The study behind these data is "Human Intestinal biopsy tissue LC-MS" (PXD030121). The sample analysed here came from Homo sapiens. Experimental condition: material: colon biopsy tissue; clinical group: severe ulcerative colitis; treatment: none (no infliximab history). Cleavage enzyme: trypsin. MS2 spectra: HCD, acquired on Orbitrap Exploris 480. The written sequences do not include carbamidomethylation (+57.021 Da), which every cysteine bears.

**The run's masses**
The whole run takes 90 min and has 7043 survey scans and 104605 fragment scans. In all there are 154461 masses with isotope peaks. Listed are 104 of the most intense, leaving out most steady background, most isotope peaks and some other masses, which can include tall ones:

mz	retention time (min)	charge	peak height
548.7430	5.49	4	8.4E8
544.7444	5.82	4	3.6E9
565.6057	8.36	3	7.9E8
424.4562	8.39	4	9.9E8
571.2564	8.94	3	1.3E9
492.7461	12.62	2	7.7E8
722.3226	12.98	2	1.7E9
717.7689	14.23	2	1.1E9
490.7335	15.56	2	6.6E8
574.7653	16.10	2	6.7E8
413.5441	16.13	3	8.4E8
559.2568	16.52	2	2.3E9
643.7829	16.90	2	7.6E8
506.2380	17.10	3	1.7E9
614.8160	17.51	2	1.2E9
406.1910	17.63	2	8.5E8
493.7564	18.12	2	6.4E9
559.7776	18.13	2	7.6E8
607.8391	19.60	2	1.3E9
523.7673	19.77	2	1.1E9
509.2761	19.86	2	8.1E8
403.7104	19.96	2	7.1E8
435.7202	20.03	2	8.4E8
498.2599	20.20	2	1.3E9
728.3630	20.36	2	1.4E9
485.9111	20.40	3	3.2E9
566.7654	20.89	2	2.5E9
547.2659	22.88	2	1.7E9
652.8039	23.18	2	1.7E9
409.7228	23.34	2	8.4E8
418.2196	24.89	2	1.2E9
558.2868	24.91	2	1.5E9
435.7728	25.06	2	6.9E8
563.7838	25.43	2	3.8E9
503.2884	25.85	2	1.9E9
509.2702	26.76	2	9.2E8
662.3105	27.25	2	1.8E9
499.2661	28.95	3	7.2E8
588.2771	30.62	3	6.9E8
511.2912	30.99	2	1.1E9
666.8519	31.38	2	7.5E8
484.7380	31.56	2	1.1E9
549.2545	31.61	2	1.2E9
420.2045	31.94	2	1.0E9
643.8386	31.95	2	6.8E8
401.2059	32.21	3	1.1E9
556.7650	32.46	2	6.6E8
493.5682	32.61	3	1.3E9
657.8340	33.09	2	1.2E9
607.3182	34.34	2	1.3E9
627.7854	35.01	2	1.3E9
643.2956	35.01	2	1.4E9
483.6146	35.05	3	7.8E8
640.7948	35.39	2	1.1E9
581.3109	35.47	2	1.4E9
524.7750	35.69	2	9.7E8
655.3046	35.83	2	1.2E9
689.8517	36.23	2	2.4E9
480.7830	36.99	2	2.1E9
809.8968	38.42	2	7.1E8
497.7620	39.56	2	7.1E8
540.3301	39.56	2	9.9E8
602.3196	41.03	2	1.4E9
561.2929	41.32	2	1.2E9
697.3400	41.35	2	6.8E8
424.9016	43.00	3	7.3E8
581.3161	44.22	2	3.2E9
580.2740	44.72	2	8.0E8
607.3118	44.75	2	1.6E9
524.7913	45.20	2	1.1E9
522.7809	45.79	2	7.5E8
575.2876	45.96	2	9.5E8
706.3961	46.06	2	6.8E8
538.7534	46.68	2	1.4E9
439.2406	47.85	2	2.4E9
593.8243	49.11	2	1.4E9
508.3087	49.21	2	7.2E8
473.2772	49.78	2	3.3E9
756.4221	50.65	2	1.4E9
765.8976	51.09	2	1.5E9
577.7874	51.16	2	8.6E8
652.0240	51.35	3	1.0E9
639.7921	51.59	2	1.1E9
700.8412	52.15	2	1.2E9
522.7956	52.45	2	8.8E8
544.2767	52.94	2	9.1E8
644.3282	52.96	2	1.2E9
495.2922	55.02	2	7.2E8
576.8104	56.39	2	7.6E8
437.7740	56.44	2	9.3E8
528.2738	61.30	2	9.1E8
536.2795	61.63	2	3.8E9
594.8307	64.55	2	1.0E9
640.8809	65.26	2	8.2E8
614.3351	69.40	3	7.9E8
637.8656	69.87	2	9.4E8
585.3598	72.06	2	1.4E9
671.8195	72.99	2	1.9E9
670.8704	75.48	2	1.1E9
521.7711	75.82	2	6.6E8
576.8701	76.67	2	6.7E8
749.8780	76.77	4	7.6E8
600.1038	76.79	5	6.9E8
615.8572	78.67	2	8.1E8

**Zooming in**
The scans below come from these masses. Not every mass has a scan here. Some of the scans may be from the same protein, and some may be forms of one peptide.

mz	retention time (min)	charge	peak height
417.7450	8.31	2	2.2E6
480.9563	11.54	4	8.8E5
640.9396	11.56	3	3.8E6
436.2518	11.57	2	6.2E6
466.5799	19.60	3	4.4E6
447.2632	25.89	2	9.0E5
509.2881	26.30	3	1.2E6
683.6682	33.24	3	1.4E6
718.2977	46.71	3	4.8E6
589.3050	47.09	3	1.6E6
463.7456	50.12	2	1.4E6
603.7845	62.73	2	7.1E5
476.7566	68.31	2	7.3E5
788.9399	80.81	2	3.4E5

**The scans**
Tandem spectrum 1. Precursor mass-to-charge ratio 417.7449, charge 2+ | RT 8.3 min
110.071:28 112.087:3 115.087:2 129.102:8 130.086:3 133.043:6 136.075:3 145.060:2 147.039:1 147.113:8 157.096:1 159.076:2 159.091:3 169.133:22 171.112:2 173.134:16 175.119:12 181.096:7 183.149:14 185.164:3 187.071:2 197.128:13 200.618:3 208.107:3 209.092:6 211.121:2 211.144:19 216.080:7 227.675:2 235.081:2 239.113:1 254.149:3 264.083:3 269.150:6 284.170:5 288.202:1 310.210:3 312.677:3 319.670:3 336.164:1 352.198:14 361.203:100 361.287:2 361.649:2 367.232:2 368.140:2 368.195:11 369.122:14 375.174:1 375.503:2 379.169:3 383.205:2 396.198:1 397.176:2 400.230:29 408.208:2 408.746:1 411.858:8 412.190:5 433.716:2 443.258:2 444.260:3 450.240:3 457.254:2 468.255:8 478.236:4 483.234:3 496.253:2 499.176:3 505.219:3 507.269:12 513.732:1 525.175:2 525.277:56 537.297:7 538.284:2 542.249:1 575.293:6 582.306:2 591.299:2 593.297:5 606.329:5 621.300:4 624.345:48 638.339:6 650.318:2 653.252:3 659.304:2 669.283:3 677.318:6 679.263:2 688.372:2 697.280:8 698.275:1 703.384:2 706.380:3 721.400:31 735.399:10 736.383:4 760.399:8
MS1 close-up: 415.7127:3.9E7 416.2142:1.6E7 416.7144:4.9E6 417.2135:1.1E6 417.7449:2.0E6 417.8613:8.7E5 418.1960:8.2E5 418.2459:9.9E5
Potential peptides: {"LPVGPSHK": "99%"}
Source protein: NADH dehydrogenase [ubiquinone] 1 alpha subcomplex subunit 7 (NDUFA7, O95182)
Assigned peaks: 110.07 -> imm(H); 129.10 -> y1-H2O; 130.09 -> y1-NH3; 147.11 -> y1; 157.10 -> int(VG); 169.13 -> int(PV-CO); 183.15 -> a2; 197.13 -> int(PV); 211.14 -> b2; 254.15 -> int(PVG); 284.17 -> y2; 310.21 -> b3; 312.68 -> y6 2+; 352.20 -> y7-H2O 2+; 361.20 -> y7 2+; 367.23 -> b4; 379.17 -> int(GPSH); 450.24 -> y4-H2O; 468.26 -> y4; 507.27 -> y5-H2O; 525.28 -> y5; 575.29 -> int(PVGPSH); 606.33 -> y6-H2O; 624.35 -> y6; 688.37 -> b7; 703.38 -> y7-H2O; 721.40 -> y7

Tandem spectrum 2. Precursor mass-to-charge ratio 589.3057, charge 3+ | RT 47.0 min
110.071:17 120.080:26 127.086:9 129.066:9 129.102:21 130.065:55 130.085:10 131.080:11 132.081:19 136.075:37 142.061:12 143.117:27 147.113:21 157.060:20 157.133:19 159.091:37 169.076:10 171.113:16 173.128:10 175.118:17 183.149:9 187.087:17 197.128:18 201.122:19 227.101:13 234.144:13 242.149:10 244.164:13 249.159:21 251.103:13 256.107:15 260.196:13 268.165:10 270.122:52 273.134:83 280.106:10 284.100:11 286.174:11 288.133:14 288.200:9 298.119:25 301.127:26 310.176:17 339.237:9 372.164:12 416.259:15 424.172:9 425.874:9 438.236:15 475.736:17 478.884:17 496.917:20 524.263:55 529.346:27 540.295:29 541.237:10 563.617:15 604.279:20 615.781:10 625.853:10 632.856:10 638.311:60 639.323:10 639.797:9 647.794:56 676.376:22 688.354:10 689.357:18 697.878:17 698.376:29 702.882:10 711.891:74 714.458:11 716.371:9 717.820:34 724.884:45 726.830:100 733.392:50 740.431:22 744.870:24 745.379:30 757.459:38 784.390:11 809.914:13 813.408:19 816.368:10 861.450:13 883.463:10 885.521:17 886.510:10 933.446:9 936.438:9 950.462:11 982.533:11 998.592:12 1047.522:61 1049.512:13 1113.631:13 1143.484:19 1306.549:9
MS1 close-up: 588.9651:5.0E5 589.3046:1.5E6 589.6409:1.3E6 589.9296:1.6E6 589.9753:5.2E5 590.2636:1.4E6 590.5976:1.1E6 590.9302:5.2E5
Potential peptides: {"NWASGHDLQGK[Carbamyl]LQLR": "90%"}
Source protein: NADH dehydrogenase [ubiquinone] 1 alpha subcomplex subunit 7 (NDUFA7, O95182)
Assigned peaks: 110.07 -> imm(H); 159.09 -> imm(W); 175.12 -> y1; 273.13 -> a2; 284.10 -> b2-NH3; 288.20 -> y2; 301.13 -> b2; 372.16 -> b3; 416.26 -> y3; 529.35 -> y4; 625.85 -> y10 2+; 689.36 -> y12-NH3 2+; 697.88 -> y12 2+; 724.88 -> y13-NH3 2+; 733.39 -> y13 2+; 740.43 -> y6-NH3; 757.46 -> y6; 885.52 -> y7; 998.59 -> y8; 1113.63 -> y9

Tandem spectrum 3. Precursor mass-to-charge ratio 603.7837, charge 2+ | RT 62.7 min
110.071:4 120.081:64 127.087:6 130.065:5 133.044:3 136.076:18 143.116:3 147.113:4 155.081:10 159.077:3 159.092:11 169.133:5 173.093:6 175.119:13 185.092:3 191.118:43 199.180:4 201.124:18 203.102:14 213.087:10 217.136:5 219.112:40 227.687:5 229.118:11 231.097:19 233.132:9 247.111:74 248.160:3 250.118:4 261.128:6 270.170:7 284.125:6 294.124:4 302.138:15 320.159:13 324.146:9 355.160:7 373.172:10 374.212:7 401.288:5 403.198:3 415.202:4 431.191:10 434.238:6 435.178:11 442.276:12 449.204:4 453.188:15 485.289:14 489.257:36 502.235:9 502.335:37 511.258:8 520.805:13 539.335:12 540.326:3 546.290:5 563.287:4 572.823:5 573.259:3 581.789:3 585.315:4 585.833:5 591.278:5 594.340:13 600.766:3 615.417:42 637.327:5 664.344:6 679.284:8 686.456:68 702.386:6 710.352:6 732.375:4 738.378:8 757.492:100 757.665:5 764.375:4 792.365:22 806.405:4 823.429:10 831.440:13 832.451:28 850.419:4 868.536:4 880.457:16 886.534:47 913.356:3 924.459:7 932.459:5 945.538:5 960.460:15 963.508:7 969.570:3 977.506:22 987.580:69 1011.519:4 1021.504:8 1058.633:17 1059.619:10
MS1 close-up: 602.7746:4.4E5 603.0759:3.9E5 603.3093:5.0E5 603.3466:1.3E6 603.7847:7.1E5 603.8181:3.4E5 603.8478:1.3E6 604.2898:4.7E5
Potential peptides: {"HWEPEIPAPM": "50%"}
Source protein: HLA class II histocompatibility antigen, DQ alpha 1 chain (HLA-DQA1, P01909) (or a close relative), if the peptide is right
Assigned peaks: 110.07 -> imm(H); 159.09 -> imm(W); 247.11 -> y2; 324.15 -> b2; 415.20 -> y4; 435.18 -> b3-H2O; 453.19 -> b3; 679.28 -> b5; 764.38 -> a6; 792.37 -> b6; 932.46 -> a8; 960.46 -> b8

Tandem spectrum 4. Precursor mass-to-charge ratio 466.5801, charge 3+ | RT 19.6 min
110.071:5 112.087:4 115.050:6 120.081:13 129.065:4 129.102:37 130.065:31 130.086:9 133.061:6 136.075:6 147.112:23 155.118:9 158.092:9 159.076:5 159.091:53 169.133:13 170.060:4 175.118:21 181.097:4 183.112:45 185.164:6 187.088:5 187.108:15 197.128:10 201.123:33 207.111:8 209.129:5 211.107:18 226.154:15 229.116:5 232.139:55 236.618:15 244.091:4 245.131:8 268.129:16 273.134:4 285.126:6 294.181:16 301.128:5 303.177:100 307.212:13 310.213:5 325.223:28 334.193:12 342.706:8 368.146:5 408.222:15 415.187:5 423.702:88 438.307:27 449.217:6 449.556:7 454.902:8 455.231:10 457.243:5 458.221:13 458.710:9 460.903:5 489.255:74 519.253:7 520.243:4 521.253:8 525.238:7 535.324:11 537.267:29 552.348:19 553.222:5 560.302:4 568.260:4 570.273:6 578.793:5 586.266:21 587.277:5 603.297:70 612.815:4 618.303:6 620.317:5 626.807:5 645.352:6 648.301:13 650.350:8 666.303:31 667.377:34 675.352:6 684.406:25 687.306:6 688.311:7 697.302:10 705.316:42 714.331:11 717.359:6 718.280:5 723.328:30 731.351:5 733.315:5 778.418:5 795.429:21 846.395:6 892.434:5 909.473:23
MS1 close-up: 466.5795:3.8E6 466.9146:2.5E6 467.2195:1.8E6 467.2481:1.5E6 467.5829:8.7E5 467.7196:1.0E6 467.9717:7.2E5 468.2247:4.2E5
Potential peptides: {"KPVLNDQNWAGR": "99%"}
Source protein: Protein EVI2B (EVI2B, P34910)
Assigned peaks: 112.09 -> imm(R-NH3); 129.07 -> int(AG); 158.09 -> y1-NH3; 159.09 -> imm(W); 169.13 -> int(PV-CO); 175.12 -> y1; 197.13 -> int(PV); 209.13 -> b2-NH3; 226.15 -> b2; 232.14 -> y2; 236.62 -> y4-NH3 2+; 244.09 -> int(DQ); 245.13 -> y4 2+; 273.13 -> int(NW-CO); 301.13 -> int(NW); 303.18 -> y3; 307.21 -> b3-H2O; 310.21 -> int(PVL); 325.22 -> b3; 334.19 -> b6 2+; 415.19 -> y7-NH3 2+; 438.31 -> b4; 460.90 -> p-NH3 3+; 489.26 -> y4; 535.32 -> b5-NH3; 552.35 -> b5; 586.27 -> y5-NH3; 603.30 -> y5; 626.81 -> y11-NH3 2+; 650.35 -> b6-NH3; 667.38 -> b6; 714.33 -> y6-NH3; 731.35 -> y6; 795.43 -> b7; 909.47 -> b8

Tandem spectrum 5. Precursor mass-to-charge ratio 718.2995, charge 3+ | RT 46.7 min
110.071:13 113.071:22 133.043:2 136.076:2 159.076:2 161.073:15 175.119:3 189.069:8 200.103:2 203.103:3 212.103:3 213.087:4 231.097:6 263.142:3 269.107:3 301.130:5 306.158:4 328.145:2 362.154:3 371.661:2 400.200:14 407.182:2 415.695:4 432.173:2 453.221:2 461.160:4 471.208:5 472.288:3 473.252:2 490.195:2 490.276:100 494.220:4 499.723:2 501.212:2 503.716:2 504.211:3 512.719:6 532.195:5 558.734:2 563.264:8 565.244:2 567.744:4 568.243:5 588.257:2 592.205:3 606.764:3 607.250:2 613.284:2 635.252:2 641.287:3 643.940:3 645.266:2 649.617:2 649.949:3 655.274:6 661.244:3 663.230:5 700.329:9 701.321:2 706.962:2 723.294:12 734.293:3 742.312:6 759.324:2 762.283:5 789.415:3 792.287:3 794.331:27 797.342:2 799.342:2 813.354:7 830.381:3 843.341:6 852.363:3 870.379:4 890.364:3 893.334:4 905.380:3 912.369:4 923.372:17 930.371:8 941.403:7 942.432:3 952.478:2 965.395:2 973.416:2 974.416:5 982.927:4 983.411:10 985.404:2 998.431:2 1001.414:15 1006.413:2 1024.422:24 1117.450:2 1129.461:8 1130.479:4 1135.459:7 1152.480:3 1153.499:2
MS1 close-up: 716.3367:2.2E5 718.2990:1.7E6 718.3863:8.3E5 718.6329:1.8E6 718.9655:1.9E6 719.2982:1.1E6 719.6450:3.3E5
Potential peptides: {"GMPAHFSDSAQTEACYHML": "99%"}
Source protein: Fermitin family homolog 3 (FERMT3, Q86UX7)
Assigned peaks: 110.07 -> imm(H); 133.04 -> imm(C(cam)); 136.08 -> imm(Y); 159.08 -> int(SA); 161.07 -> a2; 189.07 -> b2; 200.10 -> int(AQ); 203.10 -> int(TE-CO); 213.09 -> int(TE-H2O); 231.10 -> int(TE); 263.14 -> y2; 269.11 -> int(HM); 301.13 -> int(YH); 306.16 -> int(PAH); 362.15 -> y5 2+; 400.20 -> y3; 453.22 -> int(PAHF); 461.16 -> int(CYH); 494.22 -> b5; 501.21 -> b10 2+; 503.72 -> y8-H2O 2+; 512.72 -> y8 2+; 532.20 -> int(ACYH); 563.26 -> y4; 565.24 -> b11 2+; 567.74 -> y9-H2O 2+; 568.24 -> y9-H2O 2+ isotope; 606.76 -> b12-H2O 2+; 607.25 -> b12-NH3 2+; 641.29 -> b6; 723.29 -> y5; 794.33 -> y6; 843.34 -> b8; 890.36 -> y15-NH3 2+; 912.37 -> b9-H2O; 923.37 -> y7; 930.37 -> b9; 973.42 -> a10; 974.42 -> y17-NH3 2+; 982.93 -> y17 2+; 983.41 -> b10-H2O; 1001.41 -> b10; 1006.41 -> y8-H2O; 1024.42 -> y8; 1129.46 -> b11; 1135.46 -> y9-NH3; 1152.48 -> y9

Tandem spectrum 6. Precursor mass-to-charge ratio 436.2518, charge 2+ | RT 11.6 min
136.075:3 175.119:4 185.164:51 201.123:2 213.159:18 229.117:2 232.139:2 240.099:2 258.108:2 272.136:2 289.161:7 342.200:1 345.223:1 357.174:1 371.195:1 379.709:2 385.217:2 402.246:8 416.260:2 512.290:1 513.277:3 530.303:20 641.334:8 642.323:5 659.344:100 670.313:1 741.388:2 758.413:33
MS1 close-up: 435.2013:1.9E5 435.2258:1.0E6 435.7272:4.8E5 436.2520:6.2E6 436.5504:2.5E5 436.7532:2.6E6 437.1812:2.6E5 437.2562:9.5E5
Potential peptides: {"IVEQINR": "99%"}
Source protein: Fermitin family homolog 3 (FERMT3, Q86UX7)
Assigned peaks: 175.12 -> y1; 185.16 -> a2; 201.12 -> int(VE-CO); 213.16 -> b2; 229.12 -> int(VE); 240.10 -> int(EQ-H2O); 258.11 -> int(EQ); 272.14 -> y2-NH3; 289.16 -> y2; 342.20 -> b3; 357.17 -> int(VEQ); 371.20 -> y6-NH3 2+; 379.71 -> y6 2+; 385.22 -> y3-NH3; 402.25 -> y3; 512.29 -> y4-H2O; 513.28 -> y4-NH3; 530.30 -> y4; 641.33 -> y5-H2O; 642.32 -> y5-NH3; 659.34 -> y5; 741.39 -> y6-NH3; 758.41 -> y6

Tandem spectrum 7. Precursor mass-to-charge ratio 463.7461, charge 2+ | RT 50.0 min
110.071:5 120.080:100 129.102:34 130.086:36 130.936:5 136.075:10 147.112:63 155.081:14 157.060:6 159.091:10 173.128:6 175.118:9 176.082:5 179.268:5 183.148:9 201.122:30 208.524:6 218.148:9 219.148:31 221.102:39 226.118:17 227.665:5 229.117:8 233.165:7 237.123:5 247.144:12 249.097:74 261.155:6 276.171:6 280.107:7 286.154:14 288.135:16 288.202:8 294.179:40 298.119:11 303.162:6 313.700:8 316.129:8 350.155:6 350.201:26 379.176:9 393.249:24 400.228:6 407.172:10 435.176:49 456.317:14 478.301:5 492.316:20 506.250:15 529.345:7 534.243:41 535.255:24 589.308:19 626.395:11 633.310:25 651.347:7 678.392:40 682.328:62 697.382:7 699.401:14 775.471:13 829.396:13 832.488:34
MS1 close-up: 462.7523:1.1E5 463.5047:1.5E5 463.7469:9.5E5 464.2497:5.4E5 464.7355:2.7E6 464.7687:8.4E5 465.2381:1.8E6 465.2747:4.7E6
Potential peptides: {"[Gln->pyro-Glu]-QHWVVFK": "99%"}
Source protein: Fermitin family homolog 3 (FERMT3, Q86UX7)
Assigned peaks: 110.07 -> imm(H); 120.08 -> imm(F); 129.10 -> y1-H2O; 130.09 -> y1-NH3; 147.11 -> y1; 159.09 -> imm(W); 219.15 -> int(VF-CO); 221.10 -> a2; 247.14 -> int(VF); 249.10 -> b2; 276.17 -> y2-H2O; 286.15 -> int(WV); 294.18 -> y2; 393.25 -> y3; 435.18 -> b3; 492.32 -> y4; 506.25 -> a4; 534.24 -> b4; 633.31 -> b5; 678.39 -> y5

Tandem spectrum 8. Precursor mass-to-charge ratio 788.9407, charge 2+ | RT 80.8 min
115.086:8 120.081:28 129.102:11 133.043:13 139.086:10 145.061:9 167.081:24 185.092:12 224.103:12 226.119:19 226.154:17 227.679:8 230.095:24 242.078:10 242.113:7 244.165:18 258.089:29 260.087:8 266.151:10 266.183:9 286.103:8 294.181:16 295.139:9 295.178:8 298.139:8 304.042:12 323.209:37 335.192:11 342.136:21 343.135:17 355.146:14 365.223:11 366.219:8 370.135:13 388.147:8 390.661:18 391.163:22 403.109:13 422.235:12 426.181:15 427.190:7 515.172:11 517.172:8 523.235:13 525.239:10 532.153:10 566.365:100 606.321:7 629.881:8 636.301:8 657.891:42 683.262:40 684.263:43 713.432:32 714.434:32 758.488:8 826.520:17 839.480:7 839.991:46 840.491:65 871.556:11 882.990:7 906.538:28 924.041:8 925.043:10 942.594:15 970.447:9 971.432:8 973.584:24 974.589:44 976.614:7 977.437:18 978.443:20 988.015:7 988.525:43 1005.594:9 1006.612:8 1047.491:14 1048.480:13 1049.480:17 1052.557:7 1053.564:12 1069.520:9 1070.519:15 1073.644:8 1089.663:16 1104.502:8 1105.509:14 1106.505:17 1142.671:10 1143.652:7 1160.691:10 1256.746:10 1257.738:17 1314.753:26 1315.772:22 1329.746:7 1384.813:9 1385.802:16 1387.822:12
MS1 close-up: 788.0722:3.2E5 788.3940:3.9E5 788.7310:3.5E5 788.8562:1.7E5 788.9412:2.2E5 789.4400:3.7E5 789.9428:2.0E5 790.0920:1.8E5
Potential peptides: {"FDPQFALTNIAVLK": "90%"}
Source protein: HLA class II histocompatibility antigen, DQ alpha 1 chain (HLA-DQA1, P01909)
Assigned peaks: 120.08 -> imm(F); 129.10 -> y1-H2O; 657.89 -> y12 2+; 871.56 -> y8; 942.59 -> y9; 1089.66 -> y10

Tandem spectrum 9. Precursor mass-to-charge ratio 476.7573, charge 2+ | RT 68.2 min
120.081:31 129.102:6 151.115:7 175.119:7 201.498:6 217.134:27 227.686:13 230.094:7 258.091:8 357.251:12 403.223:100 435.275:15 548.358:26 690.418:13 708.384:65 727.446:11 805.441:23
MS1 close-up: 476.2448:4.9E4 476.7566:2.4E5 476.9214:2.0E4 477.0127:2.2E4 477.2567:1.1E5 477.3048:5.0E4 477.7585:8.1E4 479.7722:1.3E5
Potential peptides: {"FPCIFLR": "99%"}
Source protein: Solute carrier organic anion transporter family member 2A1 (SLCO2A1, Q92959)
Assigned peaks: 120.08 -> imm(F); 175.12 -> y1; 217.13 -> a2; 230.09 -> int(PC-CO); 258.09 -> int(PC); 403.22 -> y6 2+; 435.28 -> y3; 548.36 -> y4; 708.38 -> y5; 805.44 -> y6

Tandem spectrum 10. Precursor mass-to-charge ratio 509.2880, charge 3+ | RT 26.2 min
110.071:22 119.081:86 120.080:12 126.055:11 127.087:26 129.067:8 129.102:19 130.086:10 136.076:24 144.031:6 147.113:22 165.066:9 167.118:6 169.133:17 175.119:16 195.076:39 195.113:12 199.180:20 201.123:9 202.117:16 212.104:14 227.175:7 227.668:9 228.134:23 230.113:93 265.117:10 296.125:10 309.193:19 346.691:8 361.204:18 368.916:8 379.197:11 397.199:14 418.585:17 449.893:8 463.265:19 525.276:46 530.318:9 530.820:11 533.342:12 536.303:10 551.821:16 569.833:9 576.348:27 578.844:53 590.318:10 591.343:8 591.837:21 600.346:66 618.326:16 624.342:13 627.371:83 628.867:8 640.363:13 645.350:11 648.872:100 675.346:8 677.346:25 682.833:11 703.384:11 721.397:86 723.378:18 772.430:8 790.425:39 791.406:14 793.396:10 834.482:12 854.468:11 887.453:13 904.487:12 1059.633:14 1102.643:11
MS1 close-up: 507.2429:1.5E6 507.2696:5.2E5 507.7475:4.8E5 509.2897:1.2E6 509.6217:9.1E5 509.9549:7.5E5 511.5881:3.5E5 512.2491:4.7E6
Against scan 1, the neutral mass is about 691.37 Da heavier. Shared peaks include that scan's y1, y5, y6, y7 and y7 2+.
Potential peptides: {"TQPPPK[Carbamyl]LPVGPSHK": "85%"}
Source protein: NADH dehydrogenase [ubiquinone] 1 alpha subcomplex subunit 7 (NDUFA7, O95182)
Assigned peaks: 110.07 -> imm(H); 129.10 -> y1-H2O; 130.09 -> y1-NH3; 147.11 -> y1; 167.12 -> int(PP-CO); 195.11 -> int(PP); 202.12 -> a2; 212.10 -> b2-H2O; 230.11 -> b2; 346.69 -> b6 2+; 361.20 -> y7 2+; 463.27 -> int(PPPK[Carbamyl]); 525.28 -> y5; 551.82 -> y10 2+; 576.35 -> int(PPPK[Carbamyl]L); 591.34 -> y11-H2O 2+; 591.84 -> y11-NH3 2+; 600.35 -> y11 2+; 624.34 -> y6; 640.36 -> y12-NH3 2+; 648.87 -> y12 2+; 675.35 -> b6-NH3; 703.38 -> y7-H2O; 721.40 -> y7; 834.48 -> y8; 1102.64 -> y10

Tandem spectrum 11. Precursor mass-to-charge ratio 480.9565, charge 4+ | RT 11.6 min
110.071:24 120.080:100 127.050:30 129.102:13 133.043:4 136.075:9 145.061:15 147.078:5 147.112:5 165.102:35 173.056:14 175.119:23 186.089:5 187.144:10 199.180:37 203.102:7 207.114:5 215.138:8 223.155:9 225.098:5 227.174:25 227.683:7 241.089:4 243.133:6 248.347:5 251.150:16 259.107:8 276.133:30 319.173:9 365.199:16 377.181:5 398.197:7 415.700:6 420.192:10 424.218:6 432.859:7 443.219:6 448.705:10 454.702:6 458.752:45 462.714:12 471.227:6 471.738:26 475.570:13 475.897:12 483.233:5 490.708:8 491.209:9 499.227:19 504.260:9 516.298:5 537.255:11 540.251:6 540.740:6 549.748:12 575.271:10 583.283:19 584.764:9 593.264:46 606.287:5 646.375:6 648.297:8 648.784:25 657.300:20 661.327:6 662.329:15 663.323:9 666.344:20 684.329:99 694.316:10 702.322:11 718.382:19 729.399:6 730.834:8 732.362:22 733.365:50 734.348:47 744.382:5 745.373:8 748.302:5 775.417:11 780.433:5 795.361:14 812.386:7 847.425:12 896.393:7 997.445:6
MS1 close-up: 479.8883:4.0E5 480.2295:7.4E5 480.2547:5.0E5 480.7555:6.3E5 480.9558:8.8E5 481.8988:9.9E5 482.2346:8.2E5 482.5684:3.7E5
Potential peptides: {"GDGGSSFQSTTGHCVHMR": "99%"}
Source protein: Heterogeneous nuclear ribonucleoprotein H2 (HNRNPH2, P55795)
Assigned peaks: 110.07 -> imm(H); 120.08 -> imm(F); 133.04 -> imm(C(cam)); 145.06 -> a2; 173.06 -> b2; 175.12 -> y1; 420.19 -> y6 2+; 443.22 -> y3; 448.71 -> y7 2+; 490.71 -> y8-NH3 2+; 491.21 -> y8-NH3 2+ isotope; 499.23 -> y8 2+; 540.74 -> y9-H2O 2+; 549.75 -> y9 2+; 584.76 -> y10-NH3 2+; 593.26 -> y10 2+; 648.30 -> y11-H2O 2+; 648.78 -> y11-NH3 2+; 657.30 -> y11 2+; 702.32 -> y5; 730.83 -> y12 2+; 896.39 -> y7; 997.45 -> y8

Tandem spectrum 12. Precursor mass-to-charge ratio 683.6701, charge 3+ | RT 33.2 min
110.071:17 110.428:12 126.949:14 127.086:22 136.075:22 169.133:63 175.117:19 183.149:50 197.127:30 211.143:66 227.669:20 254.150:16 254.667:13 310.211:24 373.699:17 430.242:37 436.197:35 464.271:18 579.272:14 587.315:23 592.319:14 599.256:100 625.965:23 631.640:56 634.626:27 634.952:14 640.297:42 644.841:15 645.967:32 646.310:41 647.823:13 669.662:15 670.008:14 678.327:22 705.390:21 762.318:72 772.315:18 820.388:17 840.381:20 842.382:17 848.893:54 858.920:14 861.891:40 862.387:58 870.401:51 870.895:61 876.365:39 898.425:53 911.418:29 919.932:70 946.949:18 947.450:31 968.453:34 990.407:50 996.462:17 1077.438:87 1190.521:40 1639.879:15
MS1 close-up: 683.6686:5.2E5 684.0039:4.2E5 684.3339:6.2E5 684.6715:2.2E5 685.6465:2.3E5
Compared with scan 1, the neutral mass is about 1214.51 Da heavier. Shared peaks include scan 1's b2 and b3. Moved by the same mass, divided by the ion's charge: scan 1's y6 2+ to 919.93 (y15 2+ here), y7 2+ to 968.45 (y16 2+ here).
Potential peptides: {"LPVGPSHK[Carbamyl]LSNNYYCTR": "80%"}
Source protein: NADH dehydrogenase [ubiquinone] 1 alpha subcomplex subunit 7 (NDUFA7, O95182), if the peptide is right
Assigned peaks: 110.07 -> imm(H); 136.08 -> imm(Y); 169.13 -> int(PV-CO); 175.12 -> y1; 183.15 -> a2; 197.13 -> int(PV); 211.14 -> b2; 254.15 -> int(PVG); 310.21 -> b3; 430.24 -> b8 2+; 436.20 -> y3; 587.32 -> b11 2+; 599.26 -> y4; 762.32 -> y5; 861.89 -> y14-NH3 2+; 862.39 -> y14-NH3 2+ isotope; 870.40 -> y14 2+; 870.90 -> y14 2+ isotope; 876.37 -> y6; 911.42 -> y15-NH3 2+; 919.93 -> y15 2+; 968.45 -> y16 2+; 990.41 -> y7; 1077.44 -> y8; 1190.52 -> y9

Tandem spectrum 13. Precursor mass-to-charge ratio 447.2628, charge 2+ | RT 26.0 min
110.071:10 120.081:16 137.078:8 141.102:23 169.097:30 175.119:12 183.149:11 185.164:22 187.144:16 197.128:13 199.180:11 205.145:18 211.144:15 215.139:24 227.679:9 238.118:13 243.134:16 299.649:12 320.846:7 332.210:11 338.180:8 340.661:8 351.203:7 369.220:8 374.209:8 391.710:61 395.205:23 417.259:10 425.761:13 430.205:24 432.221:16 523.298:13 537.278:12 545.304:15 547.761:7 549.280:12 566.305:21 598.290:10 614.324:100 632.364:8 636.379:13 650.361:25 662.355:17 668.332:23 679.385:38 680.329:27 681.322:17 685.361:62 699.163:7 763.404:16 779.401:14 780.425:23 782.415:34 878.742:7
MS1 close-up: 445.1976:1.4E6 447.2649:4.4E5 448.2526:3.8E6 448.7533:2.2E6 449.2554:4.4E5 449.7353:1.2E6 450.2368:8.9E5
Potential peptides: {"LTLK[Carbamyl]GYR": "90%"}
Source protein: Fermitin family homolog 3 (FERMT3, Q86UX7)
Assigned peaks: 175.12 -> y1; 187.14 -> a2; 197.13 -> b2-H2O; 215.14 -> b2; 338.18 -> y2; 351.20 -> b6-H2O 2+; 395.21 -> y3; 549.28 -> y4-NH3; 566.31 -> y4; 662.36 -> y5-NH3; 679.39 -> y5; 763.40 -> y6-NH3; 780.43 -> y6

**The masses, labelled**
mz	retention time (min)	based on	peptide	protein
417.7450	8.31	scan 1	LPVGPSHK	NDUFA7
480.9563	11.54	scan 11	GDGGSSFQSTTGHCVHMR	HNRNPH2
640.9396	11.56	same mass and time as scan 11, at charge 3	GDGGSSFQSTTGHCVHMR	HNRNPH2
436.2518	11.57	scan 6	IVEQINR	FERMT3
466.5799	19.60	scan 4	KPVLNDQNWAGR	EVI2B
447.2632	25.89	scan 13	LTLK[Carbamyl]GYR	FERMT3
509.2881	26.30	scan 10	TQPPPK[Carbamyl]LPVGPSHK	NDUFA7
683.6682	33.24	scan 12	LPVGPSHK[Carbamyl]LSNNYYCTR (uncertain)	NDUFA7, if the peptide is right
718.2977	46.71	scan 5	GMPAHFSDSAQTEACYHML	FERMT3
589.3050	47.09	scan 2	NWASGHDLQGK[Carbamyl]LQLR	NDUFA7
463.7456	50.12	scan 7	[Gln->pyro-Glu]-QHWVVFK	FERMT3
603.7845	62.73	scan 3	HWEPEIPAPM (uncertain)	HLA-DQA1 (or a close relative), if the peptide is right
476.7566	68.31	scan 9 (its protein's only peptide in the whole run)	FPCIFLR	SLCO2A1 (rests on one peptide)
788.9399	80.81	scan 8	FDPQFALTNIAVLK	HLA-DQA1

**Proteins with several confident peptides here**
- Scans 1, 2 and 10: 3 peptides of NADH dehydrogenase [ubiquinone] 1 alpha subcomplex subunit 7 (NDUFA7, O95182). These scans cover residues 13-27 and 35-48 of its 113 residues. Scan 12 may belong here too.
- Scans 5, 6, 7 and 13: 4 peptides of Fermitin family homolog 3 (FERMT3, Q86UX7). These scans cover residues 49-55, 180-198 and 368-381 of its 667 residues.